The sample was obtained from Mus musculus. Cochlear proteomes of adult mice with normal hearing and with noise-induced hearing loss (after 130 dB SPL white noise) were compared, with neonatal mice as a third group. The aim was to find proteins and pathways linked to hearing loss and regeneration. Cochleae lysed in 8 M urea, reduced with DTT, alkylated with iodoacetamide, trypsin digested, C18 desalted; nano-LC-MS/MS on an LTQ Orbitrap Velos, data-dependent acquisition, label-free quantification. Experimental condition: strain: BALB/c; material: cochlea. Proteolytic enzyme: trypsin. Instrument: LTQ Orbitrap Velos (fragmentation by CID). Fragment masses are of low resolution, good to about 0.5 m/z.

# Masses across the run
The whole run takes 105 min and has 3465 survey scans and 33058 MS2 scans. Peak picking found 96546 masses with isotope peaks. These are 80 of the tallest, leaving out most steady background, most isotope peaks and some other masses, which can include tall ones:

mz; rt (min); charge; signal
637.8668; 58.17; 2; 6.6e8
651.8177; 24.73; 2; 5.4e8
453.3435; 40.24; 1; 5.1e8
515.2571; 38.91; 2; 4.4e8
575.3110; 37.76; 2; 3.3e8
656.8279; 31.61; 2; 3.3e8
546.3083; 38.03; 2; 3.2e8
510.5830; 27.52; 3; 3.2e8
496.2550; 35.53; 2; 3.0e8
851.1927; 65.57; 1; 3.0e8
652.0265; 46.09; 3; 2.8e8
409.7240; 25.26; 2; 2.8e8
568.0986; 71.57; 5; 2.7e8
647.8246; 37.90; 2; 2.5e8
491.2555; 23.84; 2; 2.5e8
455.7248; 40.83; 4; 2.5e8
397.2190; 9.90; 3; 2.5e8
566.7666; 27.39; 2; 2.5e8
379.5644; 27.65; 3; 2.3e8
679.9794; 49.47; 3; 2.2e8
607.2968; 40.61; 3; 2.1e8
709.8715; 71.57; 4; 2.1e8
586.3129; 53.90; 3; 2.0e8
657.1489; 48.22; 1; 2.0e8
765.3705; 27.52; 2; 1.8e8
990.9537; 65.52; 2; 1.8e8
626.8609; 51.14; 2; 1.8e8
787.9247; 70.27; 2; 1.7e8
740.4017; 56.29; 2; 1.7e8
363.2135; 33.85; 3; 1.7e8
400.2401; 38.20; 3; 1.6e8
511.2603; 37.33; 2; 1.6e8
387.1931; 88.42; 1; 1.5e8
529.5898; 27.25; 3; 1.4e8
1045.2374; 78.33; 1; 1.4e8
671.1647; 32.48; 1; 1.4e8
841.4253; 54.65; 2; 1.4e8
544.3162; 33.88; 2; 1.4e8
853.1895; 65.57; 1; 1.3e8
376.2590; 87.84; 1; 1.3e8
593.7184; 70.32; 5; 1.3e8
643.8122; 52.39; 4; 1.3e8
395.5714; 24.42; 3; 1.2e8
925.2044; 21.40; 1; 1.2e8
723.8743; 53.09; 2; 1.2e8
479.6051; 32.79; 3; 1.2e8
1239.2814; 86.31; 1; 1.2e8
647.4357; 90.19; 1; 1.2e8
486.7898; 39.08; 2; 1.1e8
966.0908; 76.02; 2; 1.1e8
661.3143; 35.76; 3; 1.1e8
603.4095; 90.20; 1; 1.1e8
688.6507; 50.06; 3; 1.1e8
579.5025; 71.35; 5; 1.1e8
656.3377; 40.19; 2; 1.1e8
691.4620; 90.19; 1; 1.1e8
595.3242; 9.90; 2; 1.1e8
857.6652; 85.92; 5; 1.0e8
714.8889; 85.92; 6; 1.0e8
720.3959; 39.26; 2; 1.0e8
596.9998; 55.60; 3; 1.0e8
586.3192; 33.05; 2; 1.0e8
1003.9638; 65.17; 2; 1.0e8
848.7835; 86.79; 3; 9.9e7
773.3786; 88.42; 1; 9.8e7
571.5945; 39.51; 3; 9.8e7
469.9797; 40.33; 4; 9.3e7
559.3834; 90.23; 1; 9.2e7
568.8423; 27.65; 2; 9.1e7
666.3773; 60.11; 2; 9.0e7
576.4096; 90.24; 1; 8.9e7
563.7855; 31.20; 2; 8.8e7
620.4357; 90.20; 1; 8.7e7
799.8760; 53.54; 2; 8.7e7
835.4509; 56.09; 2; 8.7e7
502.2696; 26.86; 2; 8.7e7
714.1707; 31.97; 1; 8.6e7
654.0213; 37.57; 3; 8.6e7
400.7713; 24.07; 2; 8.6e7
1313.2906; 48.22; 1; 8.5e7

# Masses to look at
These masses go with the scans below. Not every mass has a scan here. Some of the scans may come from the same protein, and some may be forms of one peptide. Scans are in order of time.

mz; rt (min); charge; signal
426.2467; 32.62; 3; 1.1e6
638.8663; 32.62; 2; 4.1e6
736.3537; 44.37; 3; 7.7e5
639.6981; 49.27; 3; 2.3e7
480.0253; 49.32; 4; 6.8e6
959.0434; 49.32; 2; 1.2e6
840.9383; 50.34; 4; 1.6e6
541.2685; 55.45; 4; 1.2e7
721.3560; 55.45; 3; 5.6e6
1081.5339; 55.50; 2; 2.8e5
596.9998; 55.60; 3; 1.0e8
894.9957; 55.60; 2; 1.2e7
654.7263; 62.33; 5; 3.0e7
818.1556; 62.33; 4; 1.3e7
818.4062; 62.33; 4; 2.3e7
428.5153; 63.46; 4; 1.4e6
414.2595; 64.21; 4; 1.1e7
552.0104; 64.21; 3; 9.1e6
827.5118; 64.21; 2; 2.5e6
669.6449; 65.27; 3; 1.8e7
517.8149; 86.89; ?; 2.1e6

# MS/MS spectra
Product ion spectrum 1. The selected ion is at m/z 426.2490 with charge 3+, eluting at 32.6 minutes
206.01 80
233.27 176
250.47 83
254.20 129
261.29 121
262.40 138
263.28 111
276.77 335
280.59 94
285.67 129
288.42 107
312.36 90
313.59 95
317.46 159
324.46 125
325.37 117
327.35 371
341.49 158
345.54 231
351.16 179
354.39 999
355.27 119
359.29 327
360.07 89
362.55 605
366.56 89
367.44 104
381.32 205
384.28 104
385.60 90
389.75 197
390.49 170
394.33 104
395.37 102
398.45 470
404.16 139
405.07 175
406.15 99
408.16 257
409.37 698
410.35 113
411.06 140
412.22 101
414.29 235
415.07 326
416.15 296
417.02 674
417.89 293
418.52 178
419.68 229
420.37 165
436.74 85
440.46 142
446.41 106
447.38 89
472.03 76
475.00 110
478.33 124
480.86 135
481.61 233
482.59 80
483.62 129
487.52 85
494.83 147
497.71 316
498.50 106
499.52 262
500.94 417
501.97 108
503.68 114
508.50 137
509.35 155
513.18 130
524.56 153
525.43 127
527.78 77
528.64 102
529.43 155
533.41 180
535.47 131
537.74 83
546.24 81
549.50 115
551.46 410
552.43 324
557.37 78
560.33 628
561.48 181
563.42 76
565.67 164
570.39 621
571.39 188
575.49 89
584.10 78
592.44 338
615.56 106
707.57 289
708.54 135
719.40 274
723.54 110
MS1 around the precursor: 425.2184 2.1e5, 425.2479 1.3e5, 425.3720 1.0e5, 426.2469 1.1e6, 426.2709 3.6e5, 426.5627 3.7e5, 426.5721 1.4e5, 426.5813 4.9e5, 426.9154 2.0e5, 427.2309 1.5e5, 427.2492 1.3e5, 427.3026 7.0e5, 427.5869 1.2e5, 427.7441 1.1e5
Hits:
1. (cam)-KVITAFNEGLK (prob. 0.60)
2. K(cam)VITAFNEGLK (prob. 0.05)
Peak labels (first sequence):
ion	m/z
y3	317.46
y6++	354.39
b6++	359.29
b3	398.45
y8++	440.46
y4	446.41
b8-H2O++	472.03
b4	499.52
y5	560.33
y5 M+1	561.48
b5	570.39
b5 M+1	571.39
y6	707.57
y6 M+1	708.54

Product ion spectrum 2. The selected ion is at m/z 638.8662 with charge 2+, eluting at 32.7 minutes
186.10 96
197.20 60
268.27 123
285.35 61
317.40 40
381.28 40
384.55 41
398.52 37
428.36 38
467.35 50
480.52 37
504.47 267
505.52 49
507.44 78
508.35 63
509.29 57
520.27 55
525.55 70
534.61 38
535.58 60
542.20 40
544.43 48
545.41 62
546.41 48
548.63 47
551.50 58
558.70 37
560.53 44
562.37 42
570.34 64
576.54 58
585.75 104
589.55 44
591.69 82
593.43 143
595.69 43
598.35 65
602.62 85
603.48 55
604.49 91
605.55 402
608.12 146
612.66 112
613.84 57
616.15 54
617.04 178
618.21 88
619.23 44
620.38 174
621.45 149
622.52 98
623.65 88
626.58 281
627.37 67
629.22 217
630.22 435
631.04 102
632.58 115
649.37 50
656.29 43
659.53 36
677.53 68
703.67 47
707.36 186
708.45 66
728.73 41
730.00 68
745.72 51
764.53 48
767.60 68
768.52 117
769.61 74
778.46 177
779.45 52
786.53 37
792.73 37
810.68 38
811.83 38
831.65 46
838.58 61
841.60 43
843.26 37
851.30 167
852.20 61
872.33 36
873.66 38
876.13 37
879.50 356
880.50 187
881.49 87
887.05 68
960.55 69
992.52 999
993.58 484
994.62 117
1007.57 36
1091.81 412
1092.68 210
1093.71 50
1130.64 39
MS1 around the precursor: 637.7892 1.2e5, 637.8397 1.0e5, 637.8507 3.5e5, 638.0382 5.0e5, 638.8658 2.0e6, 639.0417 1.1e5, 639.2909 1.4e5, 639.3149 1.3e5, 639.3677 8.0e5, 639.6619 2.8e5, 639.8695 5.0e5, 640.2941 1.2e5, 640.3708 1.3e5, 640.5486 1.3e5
Hits:
1. (cam)-KVITAFNEGLK (prob. 0.50)
2. K(cam)VITAFNEGLK (prob. 0.40)
Peak labels (first sequence):
ion	m/z
b1	186.10
b2-NH3	268.27
b2	285.35
y3	317.40
b3-NH3	381.28
y4-H2O	428.36
b5	570.34
precursor-H2O++	630.22
y6	707.36
y6 M+1	708.45
y7	778.46
y7 M+1	779.45
b7	831.65
y8	879.50
y8 M+1	880.50
b8	960.55
y9	992.52
y9 M+1	993.58
y10	1091.81
y10 M+1	1092.68
b10	1130.64

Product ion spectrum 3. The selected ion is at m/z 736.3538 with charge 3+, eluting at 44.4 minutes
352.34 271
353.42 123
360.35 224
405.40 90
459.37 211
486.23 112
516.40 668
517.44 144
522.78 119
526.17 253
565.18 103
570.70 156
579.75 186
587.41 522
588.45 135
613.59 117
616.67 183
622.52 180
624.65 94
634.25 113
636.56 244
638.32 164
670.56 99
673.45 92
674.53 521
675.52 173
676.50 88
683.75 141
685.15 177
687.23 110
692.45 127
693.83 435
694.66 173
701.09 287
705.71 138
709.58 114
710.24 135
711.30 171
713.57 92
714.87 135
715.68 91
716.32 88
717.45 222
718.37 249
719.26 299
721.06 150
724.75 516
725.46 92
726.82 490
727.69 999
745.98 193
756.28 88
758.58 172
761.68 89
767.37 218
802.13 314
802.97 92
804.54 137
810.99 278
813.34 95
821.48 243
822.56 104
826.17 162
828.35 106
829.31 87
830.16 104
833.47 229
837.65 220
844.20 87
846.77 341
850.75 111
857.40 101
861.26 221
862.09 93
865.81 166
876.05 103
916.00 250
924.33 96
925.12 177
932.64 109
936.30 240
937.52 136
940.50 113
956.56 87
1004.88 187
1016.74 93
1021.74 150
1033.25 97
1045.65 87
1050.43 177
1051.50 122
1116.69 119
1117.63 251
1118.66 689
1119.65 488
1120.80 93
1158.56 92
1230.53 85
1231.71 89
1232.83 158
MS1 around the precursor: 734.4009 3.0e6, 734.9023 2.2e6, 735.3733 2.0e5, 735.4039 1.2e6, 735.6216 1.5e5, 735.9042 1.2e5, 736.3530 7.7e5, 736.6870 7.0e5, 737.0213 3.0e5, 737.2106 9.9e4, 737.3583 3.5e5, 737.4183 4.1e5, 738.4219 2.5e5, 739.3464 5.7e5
Hits: no reliable match

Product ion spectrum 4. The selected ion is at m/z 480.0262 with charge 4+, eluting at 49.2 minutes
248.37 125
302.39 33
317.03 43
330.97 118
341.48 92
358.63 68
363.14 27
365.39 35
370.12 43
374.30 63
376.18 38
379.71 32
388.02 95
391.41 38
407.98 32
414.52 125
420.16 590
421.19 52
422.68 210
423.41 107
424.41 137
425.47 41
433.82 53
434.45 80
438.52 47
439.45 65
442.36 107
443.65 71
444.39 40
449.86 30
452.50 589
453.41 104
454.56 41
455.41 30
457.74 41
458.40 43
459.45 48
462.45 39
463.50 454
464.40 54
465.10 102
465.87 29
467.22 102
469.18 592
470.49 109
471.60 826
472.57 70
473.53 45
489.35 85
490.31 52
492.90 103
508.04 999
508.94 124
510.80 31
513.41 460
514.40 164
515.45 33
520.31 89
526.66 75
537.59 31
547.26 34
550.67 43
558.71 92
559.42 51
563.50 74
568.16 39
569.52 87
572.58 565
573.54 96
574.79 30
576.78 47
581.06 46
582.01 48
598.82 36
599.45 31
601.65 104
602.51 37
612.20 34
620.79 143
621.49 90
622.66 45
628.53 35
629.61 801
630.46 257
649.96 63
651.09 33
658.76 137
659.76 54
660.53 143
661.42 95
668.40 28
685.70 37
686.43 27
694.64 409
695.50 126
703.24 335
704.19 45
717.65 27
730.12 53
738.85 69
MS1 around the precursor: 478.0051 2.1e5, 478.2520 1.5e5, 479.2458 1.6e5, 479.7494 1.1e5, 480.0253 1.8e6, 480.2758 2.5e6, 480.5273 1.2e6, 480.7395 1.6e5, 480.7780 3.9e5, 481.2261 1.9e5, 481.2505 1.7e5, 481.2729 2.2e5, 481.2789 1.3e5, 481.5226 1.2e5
Hits:
1. KVITAFNEGLKNLDNLK (prob. 0.99)
Peak labels:
ion	m/z
b6++	330.97
b3	341.48
y3	374.30
b7++	388.02
y11+++	420.16
b4-H2O	424.41
b4-H2O M+1	425.47
b4	442.36
b8++	452.50
y12+++	469.18
y4	489.35
y13+++	492.90
y9++	508.04
b5	513.41
b5 M+1	514.40
y10++	572.58
b11++	601.65
y11++	629.61
b12++	658.76
b6	660.53
y12++	703.24

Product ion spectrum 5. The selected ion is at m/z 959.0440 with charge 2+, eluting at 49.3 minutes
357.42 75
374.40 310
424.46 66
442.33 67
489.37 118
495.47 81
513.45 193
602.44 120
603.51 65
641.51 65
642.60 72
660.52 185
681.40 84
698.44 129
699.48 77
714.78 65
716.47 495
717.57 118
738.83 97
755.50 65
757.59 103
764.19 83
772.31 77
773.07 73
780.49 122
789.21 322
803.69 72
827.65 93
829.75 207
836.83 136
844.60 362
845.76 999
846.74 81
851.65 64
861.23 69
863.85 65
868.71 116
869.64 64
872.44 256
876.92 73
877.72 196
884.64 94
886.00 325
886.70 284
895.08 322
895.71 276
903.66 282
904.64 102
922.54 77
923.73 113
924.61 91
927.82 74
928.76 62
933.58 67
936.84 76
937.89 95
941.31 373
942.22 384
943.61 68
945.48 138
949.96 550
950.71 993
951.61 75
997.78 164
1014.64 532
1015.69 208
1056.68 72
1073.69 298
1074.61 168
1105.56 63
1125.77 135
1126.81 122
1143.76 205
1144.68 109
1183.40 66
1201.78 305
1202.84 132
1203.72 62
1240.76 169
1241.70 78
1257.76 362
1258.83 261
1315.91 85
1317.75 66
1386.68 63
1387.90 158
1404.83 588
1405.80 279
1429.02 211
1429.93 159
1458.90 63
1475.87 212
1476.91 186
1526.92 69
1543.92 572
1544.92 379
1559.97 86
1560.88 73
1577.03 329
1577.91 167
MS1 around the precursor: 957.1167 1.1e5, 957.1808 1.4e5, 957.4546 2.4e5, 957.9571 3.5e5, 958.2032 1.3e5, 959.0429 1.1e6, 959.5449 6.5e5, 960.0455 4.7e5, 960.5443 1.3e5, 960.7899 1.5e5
Same neutral mass as scan 4, in a different charge state and at about the same time. The peaks in common include scan 4's b4, b5, b6, y3 and y4.
Hits:
1. KVITAFNEGLKNLDNLK (prob. 0.99)
Peak labels:
ion	m/z
y3-NH3	357.42
y3	374.40
b4-H2O	424.46
b4	442.33
y4	489.37
b5-H2O	495.47
b5	513.45
y5	602.44
b6-H2O	642.60
b6	660.52
y6-H2O	698.44
y6	716.47
y6 M+1	717.57
b7-NH3	757.59
y14++	789.21
b15++	829.75
y7	844.60
y15++	845.76
b16++ or y16-H2O++	886.00
y16++	895.08
b8	903.66
b8 M+1	904.64
b9-NH3	943.61
precursor-H2O++	949.96
y9	1014.64
y9 M+1	1015.69
b10-NH3	1056.68
b10	1073.69
b10 M+1	1074.61
y10	1143.76
y10 M+1	1144.68
b11	1201.78
b11 M+1	1202.84
y11-NH3	1240.76
y11-NH3 M+1	1241.70
y11	1257.76
y11 M+1	1258.83
b12	1315.91
y12	1404.83
y12 M+1	1405.80
b13	1429.02
b13 M+1	1429.93
y13-NH3	1458.90
y13	1475.87
y13 M+1	1476.91
b14-NH3	1526.92
b14	1543.92
b14 M+1	1544.92
y14	1577.03
y14 M+1	1577.91

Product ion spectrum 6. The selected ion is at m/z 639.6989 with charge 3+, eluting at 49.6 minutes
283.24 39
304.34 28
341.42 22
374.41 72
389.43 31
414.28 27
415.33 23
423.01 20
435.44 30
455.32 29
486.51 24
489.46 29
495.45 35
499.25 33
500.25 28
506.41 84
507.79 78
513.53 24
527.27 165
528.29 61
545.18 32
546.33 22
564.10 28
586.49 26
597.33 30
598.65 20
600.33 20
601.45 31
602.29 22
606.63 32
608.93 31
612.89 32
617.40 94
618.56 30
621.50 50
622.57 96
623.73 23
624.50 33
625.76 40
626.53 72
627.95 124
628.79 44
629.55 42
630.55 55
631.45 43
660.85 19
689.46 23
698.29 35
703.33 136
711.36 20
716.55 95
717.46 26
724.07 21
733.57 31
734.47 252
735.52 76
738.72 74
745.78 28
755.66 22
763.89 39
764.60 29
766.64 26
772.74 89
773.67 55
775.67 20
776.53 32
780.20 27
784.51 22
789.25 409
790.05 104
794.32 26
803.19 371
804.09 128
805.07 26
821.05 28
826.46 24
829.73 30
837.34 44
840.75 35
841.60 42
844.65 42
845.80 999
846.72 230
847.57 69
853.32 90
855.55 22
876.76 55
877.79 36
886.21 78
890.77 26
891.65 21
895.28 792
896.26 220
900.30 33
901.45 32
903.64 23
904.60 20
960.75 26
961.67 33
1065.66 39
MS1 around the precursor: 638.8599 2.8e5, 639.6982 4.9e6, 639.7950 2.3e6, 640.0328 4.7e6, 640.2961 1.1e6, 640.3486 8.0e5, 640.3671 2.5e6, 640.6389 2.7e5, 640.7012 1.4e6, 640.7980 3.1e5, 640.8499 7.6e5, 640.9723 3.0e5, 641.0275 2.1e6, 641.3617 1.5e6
Same neutral mass as scan 5, in a different charge state and at about the same time. Shared peaks include scan 5's b8, y6, y14++, y15++ and y16++.
Hits:
1. KVITAFNEGLKNLDNLK (prob. 0.99)
Peak labels:
ion	m/z
y12++	703.33
y6	716.55
y6 M+1	717.46
b14++	772.74
y14++	789.25
y15++	845.80
y16++	895.28
b8	903.64

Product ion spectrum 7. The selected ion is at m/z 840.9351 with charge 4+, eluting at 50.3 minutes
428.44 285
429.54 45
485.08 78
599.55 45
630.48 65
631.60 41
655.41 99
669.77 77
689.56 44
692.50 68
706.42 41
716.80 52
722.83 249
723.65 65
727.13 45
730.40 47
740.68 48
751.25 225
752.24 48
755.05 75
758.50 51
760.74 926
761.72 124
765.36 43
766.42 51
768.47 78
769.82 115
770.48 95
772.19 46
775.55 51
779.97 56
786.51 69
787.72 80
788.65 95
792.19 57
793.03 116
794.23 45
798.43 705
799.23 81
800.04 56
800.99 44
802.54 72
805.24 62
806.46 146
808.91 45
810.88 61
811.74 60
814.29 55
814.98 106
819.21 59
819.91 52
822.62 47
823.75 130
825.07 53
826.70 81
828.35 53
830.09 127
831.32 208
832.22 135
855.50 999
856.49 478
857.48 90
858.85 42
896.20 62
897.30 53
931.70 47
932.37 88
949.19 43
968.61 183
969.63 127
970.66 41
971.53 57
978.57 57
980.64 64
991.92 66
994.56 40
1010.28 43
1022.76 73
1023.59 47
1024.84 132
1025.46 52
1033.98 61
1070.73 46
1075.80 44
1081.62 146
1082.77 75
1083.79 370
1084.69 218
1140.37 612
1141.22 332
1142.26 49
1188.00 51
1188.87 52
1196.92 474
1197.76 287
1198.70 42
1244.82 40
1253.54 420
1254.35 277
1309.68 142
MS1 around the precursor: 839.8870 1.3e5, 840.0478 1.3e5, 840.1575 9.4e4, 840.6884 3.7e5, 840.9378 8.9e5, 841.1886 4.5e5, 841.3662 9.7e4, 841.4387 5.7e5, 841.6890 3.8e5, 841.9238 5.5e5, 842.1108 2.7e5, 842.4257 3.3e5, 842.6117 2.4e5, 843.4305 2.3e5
Hits:
1. VIC(cam)ILSHPIKN(deam)TNDANSC(cam)QIIIPQNQVNR (prob. 0.40)
2. VIC(cam)ILSHPIKNTNDAN(deam)SC(cam)QIIIPQNQVNR (prob. 0.20)
3. VIC(cam)ILSHPIKNTN(deam)DANSC(cam)QIIIPQNQVNR (prob. 0.20)
4. VIC(cam)ILSHPIKNTNDANSC(cam)Q(deam)IIIPQNQVNR (prob. 0.10)
Peak labels (first sequence):
ion	m/z
y7++	428.44
b5	599.55
y5	630.48
y6	758.50
b20+++	760.74
b21+++	798.43
b7	823.75
y7	855.50
y7 M+1	856.49
y8	968.61
y8 M+1	969.63
y9	1081.62
y9 M+1	1082.77
b19++	1083.79
b20++	1140.37
b21++	1196.92
b22++	1253.54

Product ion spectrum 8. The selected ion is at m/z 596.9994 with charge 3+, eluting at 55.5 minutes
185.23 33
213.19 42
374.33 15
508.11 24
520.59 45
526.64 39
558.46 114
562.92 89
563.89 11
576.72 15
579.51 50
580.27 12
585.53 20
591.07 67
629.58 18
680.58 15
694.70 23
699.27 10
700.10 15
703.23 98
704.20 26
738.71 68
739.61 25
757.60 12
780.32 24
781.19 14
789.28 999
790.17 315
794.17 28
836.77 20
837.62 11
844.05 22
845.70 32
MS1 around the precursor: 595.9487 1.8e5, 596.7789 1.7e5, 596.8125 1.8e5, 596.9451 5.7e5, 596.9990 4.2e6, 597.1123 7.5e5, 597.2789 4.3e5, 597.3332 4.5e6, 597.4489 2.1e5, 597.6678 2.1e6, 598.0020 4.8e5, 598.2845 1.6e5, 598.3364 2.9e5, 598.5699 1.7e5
Against scan 6, this peptide measures about 128.10 Da lighter. Recurring here: scan 6's y12++, y14++ and y15++.
Hits:
1. VITAFNEGLKNLDNLK (prob. 0.99)
Peak labels:
ion	m/z
a2	185.23
b2	213.19
y9++	508.11
y14+++	526.64
y15-NH3+++ or y15-H2O+++	558.46
precursor-H2O+++	591.07
y12++	703.23
y13++	738.71
y14++	789.28
y15++	845.70

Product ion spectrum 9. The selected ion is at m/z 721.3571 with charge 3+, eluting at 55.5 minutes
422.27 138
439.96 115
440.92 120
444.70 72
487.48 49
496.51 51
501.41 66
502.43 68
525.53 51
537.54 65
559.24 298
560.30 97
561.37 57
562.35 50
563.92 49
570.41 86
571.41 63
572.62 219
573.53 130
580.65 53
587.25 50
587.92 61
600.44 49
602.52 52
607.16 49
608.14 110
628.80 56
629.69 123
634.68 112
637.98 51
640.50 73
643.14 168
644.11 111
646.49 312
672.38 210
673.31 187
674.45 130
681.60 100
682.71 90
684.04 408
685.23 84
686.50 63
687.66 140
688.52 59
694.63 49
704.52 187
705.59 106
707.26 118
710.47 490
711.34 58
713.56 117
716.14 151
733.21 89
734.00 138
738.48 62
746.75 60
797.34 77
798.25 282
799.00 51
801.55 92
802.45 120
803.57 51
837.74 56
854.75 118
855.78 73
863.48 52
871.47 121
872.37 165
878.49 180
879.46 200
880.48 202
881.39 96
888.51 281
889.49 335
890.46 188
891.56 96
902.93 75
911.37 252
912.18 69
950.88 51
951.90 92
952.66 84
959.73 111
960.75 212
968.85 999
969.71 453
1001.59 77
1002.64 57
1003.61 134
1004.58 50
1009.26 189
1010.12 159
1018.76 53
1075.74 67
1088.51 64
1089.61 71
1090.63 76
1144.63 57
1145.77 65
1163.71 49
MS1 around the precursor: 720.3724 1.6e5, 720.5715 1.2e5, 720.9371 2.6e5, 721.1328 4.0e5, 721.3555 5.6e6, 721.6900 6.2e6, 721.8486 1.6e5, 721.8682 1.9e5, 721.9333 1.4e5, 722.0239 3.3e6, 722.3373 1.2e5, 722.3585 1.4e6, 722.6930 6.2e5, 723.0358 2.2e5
Hits:
1. NLDNLKGTFASLSELHC(cam)DK (prob. 0.99)
Peak labels:
ion	m/z
y3	422.27
b9++	502.43
y4	559.24
y4 M+1	560.30
b5	570.41
b12++	637.98
y5	672.38
b13++	681.60
y12++	704.52
y13++	733.21
y6	801.55
b15++	802.45
y7	888.51
y8	1001.59
y8 M+1	1002.64
b9	1003.61
b9 M+1	1004.58
y9	1088.51

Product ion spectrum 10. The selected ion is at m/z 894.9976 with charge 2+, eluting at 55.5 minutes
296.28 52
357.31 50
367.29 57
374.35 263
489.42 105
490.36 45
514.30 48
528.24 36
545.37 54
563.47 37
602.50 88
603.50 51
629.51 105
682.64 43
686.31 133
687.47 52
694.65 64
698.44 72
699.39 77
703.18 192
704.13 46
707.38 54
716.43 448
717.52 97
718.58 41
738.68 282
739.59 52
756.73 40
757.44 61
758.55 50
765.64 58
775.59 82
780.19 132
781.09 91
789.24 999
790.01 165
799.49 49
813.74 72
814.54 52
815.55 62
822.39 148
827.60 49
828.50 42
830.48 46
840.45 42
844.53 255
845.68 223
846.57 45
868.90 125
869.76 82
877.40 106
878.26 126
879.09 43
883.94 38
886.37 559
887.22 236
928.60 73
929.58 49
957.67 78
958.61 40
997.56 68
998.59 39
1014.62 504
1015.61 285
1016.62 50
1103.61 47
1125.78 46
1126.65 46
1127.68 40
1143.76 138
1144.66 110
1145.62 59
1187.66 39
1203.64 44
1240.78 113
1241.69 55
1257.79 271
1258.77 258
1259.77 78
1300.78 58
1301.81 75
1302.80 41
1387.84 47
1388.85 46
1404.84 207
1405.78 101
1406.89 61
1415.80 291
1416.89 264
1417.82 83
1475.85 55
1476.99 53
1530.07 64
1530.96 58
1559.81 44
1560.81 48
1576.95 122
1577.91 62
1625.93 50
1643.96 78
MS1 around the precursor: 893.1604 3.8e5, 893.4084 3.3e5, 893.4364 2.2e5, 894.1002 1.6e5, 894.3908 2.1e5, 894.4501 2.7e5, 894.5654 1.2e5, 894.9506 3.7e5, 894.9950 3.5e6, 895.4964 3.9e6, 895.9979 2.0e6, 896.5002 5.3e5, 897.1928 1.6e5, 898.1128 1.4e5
The same neutral mass as scan 8, at another charge and at about the same time. Recurring here: scan 8's y12++, y13++ and y14++.
Hits:
1. VITAFNEGLKNLDNLK (prob. 0.99)
Peak labels:
ion	m/z
b3-H2O	296.28
b4-H2O	367.29
y3	374.35
y4	489.42
y4 M+1	490.36
b5-H2O	514.30
y5	602.50
b6-NH3 or y11++	629.51
y6-H2O	698.44
y12++	703.18
y6	716.43
y6 M+1	717.52
y13++	738.68
b7-H2O	757.44
b7	775.59
y14-H2O++	780.19
y14++	789.24
b8-NH3	815.55
y7-NH3	827.60
y7	844.53
precursor-H2O++	886.37
b9-NH3	928.60
b9-NH3 M+1	929.58
y8	957.67
y8 M+1	958.61
y9-NH3	997.56
y9-NH3 M+1	998.59
y9	1014.62
y9 M+1	1015.61
y10-H2O	1125.78
y10	1143.76
y10 M+1	1144.66
b11	1187.66
y11-NH3	1240.78
y11-NH3 M+1	1241.69
y11	1257.79
y11 M+1	1258.77
b12	1300.78
y12	1404.84
y12 M+1	1405.78
b13	1415.80
b13 M+1	1416.89
y13	1475.85
y13 M+1	1476.99
y14-NH3	1559.81
y14-NH3 M+1	1560.81
y14	1576.95
y14 M+1	1577.91
b15-NH3	1625.93

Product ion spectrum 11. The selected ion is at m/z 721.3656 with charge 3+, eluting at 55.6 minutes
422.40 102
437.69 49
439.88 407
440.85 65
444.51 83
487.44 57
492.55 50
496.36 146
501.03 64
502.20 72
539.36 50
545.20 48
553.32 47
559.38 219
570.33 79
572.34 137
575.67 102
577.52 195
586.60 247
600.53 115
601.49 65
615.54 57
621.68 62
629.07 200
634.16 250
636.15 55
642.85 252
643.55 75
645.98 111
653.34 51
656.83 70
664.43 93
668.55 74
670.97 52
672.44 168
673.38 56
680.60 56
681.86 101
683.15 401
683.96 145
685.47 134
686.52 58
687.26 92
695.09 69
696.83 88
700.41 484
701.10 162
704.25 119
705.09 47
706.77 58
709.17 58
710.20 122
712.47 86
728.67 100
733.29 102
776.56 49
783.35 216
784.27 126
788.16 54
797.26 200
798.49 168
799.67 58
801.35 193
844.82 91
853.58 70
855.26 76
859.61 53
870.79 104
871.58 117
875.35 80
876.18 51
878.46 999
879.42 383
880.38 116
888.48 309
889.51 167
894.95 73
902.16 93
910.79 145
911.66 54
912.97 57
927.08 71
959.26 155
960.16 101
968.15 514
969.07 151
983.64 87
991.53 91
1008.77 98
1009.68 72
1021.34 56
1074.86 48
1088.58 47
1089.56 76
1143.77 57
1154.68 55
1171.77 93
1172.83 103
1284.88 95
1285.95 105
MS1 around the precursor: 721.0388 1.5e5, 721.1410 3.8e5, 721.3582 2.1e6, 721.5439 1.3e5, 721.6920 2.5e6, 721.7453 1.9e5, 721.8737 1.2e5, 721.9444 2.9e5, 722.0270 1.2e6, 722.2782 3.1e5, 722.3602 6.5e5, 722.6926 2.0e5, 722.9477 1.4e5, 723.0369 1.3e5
The same precursor as scan 9 and at about the same time. The peaks in common include scan 9's b5, y3, y4, y5, y6, y7, y9 and y13++.
Hits:
1. NLDNLKGTFASLSELHC(cam)DK (prob. 0.90)
Peak labels:
ion	m/z
y3	422.40
b5-NH3	553.32
y4	559.38
b5	570.33
y5	672.44
y5 M+1	673.38
y13++	733.29
y6-H2O	783.35
y6-H2O M+1	784.27
y14++	797.26
y6	801.35
y15++	853.58
y7	888.48
y7 M+1	889.51
y16++	910.79
y17++	968.15
y8-H2O	983.64
b18++	1008.77
y9	1088.58

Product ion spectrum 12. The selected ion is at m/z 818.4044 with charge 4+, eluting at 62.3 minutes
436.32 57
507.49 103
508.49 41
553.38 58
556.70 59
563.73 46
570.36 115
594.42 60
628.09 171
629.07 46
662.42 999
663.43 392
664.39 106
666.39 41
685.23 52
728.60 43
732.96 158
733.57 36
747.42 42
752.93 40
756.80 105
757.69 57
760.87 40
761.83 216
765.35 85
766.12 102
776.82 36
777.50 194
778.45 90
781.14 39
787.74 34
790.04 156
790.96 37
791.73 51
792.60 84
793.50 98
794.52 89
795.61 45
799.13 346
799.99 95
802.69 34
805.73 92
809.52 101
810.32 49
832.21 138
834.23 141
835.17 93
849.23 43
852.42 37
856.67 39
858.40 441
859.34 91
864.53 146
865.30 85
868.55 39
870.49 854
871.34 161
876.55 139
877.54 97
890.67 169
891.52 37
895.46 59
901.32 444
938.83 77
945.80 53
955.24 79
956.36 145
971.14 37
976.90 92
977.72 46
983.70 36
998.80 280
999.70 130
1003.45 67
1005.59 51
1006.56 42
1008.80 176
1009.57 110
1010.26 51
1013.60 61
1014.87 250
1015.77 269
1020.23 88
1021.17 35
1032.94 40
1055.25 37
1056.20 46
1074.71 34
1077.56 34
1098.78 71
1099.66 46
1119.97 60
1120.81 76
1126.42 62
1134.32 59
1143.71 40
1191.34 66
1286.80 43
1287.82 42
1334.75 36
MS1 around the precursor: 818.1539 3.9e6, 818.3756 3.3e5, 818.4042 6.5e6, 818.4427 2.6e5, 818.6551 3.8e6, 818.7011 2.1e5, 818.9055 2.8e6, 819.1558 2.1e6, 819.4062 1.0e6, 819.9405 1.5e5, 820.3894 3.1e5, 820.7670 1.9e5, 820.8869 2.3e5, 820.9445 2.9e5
Hits:
1. NLDNLKGTFASLSELHC(cam)DKLHVDPENFR with an M+1 precursor (prob. 0.95)
Peak labels:
ion	m/z
y3	436.32
y8++	507.49
b5-NH3	553.38
b5	570.36
y10++	628.09
y5	662.42
y5 M+1	663.43
y18+++	732.96
y6	777.50
y6 M+1	778.45
b21+++	799.13
b15++	802.69
y20+++	805.73
y13++	834.23
b8	856.67
y22+++	858.40
b23+++	870.49
y7	876.55
y7 M+1	877.54
y14++	890.67
y15++	955.24
y25+++	976.90
y16++	998.80
b18++	1008.80
y8	1013.60
y17++	1055.25
b10	1074.71
y18++	1098.78
y19++	1134.32
b11-H2O	1143.71
y22++	1286.80

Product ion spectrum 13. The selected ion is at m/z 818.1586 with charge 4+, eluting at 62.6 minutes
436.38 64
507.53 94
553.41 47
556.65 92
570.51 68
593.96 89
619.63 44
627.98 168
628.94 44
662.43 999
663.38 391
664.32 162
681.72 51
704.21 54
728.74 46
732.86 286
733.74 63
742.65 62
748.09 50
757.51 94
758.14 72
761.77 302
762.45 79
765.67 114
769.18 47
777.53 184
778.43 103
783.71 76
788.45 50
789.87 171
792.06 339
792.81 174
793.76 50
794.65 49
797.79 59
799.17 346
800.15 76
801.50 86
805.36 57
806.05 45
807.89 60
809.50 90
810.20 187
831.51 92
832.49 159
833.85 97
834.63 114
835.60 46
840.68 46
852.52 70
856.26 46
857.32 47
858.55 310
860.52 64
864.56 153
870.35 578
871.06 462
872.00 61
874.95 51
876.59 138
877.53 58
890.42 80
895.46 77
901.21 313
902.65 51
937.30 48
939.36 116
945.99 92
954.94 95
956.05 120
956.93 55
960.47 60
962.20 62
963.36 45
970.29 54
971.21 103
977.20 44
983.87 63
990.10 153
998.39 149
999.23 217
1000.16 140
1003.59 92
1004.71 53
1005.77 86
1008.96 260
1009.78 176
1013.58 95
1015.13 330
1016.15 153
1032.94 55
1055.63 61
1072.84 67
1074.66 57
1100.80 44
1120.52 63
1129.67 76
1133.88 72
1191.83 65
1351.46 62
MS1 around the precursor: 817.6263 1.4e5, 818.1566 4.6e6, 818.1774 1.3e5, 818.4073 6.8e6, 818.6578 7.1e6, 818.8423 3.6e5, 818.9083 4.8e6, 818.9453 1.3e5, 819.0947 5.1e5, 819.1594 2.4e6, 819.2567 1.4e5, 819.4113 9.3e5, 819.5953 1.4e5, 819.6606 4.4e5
Hits:
1. NLDNLKGTFASLSELHC(cam)DKLHVDPENFR (prob. 0.99)
Peak labels:
ion	m/z
y8++	507.53
y10++	627.98
y5	662.43
y5 M+1	663.38
y18+++	732.86
y6	777.53
y6 M+1	778.43
b21+++	799.17
y22+++ or y7-H2O	858.55
b23+++	870.35
b16++	871.06
y7	876.59
y7 M+1	877.53
y14++	890.42
y23+++	901.21
y15++	954.94
y16++	998.39
b9	1003.59
b9 M+1	1004.71
b18++ or y26-H2O+++	1008.96
y8	1013.58
y26+++	1015.13
b10	1074.66

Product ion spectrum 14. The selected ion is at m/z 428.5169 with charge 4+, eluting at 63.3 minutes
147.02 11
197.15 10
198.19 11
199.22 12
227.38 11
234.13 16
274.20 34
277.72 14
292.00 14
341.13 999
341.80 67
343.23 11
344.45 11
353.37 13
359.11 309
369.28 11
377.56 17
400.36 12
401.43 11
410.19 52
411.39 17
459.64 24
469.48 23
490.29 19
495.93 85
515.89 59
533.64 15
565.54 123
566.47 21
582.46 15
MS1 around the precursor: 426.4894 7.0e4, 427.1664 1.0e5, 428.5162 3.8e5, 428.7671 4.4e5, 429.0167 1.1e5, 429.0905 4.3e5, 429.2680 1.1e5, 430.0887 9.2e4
Hits:
1. LLGNAIVIVLGH(cam)HLGK (prob. 0.35)
2. LLGNAIVIVLGHH(cam)LGK (prob. 0.35)
Peak labels (first sequence):
ion	m/z
b7++	341.13
b5	469.48
y14+++	495.93
y9++	515.89
y10++	565.54

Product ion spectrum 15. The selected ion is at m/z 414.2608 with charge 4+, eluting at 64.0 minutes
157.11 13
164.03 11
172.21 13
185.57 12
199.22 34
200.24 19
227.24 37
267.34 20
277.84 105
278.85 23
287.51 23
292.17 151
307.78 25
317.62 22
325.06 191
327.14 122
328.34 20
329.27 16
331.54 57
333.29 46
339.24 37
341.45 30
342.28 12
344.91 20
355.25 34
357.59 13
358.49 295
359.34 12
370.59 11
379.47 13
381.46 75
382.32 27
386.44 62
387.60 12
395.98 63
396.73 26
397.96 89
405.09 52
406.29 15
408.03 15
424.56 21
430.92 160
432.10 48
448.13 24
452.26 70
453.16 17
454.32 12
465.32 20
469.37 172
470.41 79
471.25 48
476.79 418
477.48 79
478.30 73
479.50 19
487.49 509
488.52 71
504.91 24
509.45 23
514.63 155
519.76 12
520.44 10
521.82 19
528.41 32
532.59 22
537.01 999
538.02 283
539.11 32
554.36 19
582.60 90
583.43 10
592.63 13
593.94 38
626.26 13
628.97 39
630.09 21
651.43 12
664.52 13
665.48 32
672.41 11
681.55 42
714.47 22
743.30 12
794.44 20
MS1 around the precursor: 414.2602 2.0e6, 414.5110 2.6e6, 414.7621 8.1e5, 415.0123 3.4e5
Hits:
1. LLGNAIVIVLGHHLGK (prob. 0.99)
Peak labels:
ion	m/z
a2	199.22
b2	227.24
y6++	325.06
y10+++	358.49
b8++	397.96
y8++	430.92
b5	469.37
y14+++	476.79
y9++	487.49
y15+++	514.63
y10++	537.01
b6	582.60
b6 M+1	583.43
y12++	628.97
b7	681.55
y14++	714.47

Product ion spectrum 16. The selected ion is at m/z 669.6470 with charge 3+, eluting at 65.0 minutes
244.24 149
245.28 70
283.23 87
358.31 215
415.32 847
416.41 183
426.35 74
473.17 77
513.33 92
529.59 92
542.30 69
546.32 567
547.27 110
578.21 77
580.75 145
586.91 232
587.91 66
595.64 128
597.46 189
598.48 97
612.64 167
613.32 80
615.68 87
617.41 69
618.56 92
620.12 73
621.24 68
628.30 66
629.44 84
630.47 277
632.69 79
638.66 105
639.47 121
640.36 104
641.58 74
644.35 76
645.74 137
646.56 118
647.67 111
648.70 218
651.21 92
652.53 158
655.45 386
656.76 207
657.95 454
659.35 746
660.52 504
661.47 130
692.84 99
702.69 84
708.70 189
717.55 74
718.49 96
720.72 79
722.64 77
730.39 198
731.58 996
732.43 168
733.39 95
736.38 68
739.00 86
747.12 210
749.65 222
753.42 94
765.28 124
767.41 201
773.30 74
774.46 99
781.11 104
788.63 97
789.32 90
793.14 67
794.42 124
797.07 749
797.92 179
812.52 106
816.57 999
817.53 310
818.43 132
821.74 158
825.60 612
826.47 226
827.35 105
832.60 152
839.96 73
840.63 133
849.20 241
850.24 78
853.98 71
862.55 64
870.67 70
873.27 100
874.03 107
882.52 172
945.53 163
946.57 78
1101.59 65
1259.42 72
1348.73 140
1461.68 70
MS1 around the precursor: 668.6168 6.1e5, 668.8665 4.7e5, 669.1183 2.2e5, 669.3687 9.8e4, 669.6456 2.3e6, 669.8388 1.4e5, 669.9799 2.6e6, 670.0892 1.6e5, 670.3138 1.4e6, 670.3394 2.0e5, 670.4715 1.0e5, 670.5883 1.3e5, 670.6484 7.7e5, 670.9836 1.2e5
Hits:
1. YFDSFGDLSSASAIMGNPK (prob. 0.99)
Peak labels:
ion	m/z
y2	244.24
a2	283.23
y3	358.31
y4	415.32
y4 M+1	416.41
b3	426.35
b4	513.33
y5	546.32
y5 M+1	547.27
b11-H2O++	586.91
b12-H2O++	630.47
b12++	639.47
y6	659.35
b14-H2O++	722.64
y7	730.39
b14++	731.58
b15++	797.07
b16-H2O++	816.57
y8	817.53
y8 M+1	818.43
b16++	825.60
y17-H2O++	839.96
y17++	849.20
b17++	882.52
b8	945.53
b8 M+1	946.57
b10-H2O	1101.59
b13	1348.73
b14	1461.68

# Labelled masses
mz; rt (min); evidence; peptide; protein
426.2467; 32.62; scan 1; (cam)-KVITAFNEGLK (uncertain); Hbb-b2 (or a close relative), if the peptide is right
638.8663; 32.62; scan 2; (cam)-KVITAFNEGLK (site uncertain); Hbb-b2 (or a close relative)
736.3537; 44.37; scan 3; not assigned; -
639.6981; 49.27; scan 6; KVITAFNEGLKNLDNLK; Hbb-b2 (or a close relative)
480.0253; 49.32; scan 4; KVITAFNEGLKNLDNLK; Hbb-b2 (or a close relative)
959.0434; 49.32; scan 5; KVITAFNEGLKNLDNLK; Hbb-b2 (or a close relative)
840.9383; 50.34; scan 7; VIC(cam)ILSHPIKN(deam)TNDANSC(cam)QIIIPQNQVNR (site uncertain); Gdi2
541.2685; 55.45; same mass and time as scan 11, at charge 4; NLDNLKGTFASLSELHC(cam)DK; Hbb-b2 (or a close relative)
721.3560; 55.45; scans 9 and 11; NLDNLKGTFASLSELHC(cam)DK; Hbb-b2 (or a close relative)
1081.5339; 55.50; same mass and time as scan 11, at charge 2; NLDNLKGTFASLSELHC(cam)DK; Hbb-b2 (or a close relative)
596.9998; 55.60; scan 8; VITAFNEGLKNLDNLK; Hbb-b2 (or a close relative)
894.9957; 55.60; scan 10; VITAFNEGLKNLDNLK; Hbb-b2 (or a close relative)
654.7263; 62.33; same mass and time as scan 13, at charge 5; NLDNLKGTFASLSELHC(cam)DKLHVDPENFR; Hbb-b2 (or a close relative)
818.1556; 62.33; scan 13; NLDNLKGTFASLSELHC(cam)DKLHVDPENFR; Hbb-b2 (or a close relative)
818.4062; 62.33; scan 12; NLDNLKGTFASLSELHC(cam)DKLHVDPENFR with an M+1 precursor; Hbb-b2 (or a close relative)
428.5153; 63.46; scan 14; LLGNAIVIVLGH(cam)HLGK (only a guess); Hbb-b2 (or a close relative), if the peptide is right
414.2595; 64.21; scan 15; LLGNAIVIVLGHHLGK; Hbb-b2 (or a close relative)
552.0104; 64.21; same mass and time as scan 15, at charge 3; LLGNAIVIVLGHHLGK; Hbb-b2 (or a close relative)
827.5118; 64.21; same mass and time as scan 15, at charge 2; LLGNAIVIVLGHHLGK; Hbb-b2 (or a close relative)
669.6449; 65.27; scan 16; YFDSFGDLSSASAIMGNPK; Hbb-b2 (or a close relative)
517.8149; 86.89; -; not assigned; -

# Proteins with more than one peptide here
- Scans 2, 4, 5, 6, 8, 9, 10, 11, 12, 13, 15 and 16: 7 peptides of Hemoglobin subunit beta-2 (Hbb-b2, P02089). These scans cover residues 42-60 and 67-121 of its 147 residues. Scans 1 and 14 may belong here too.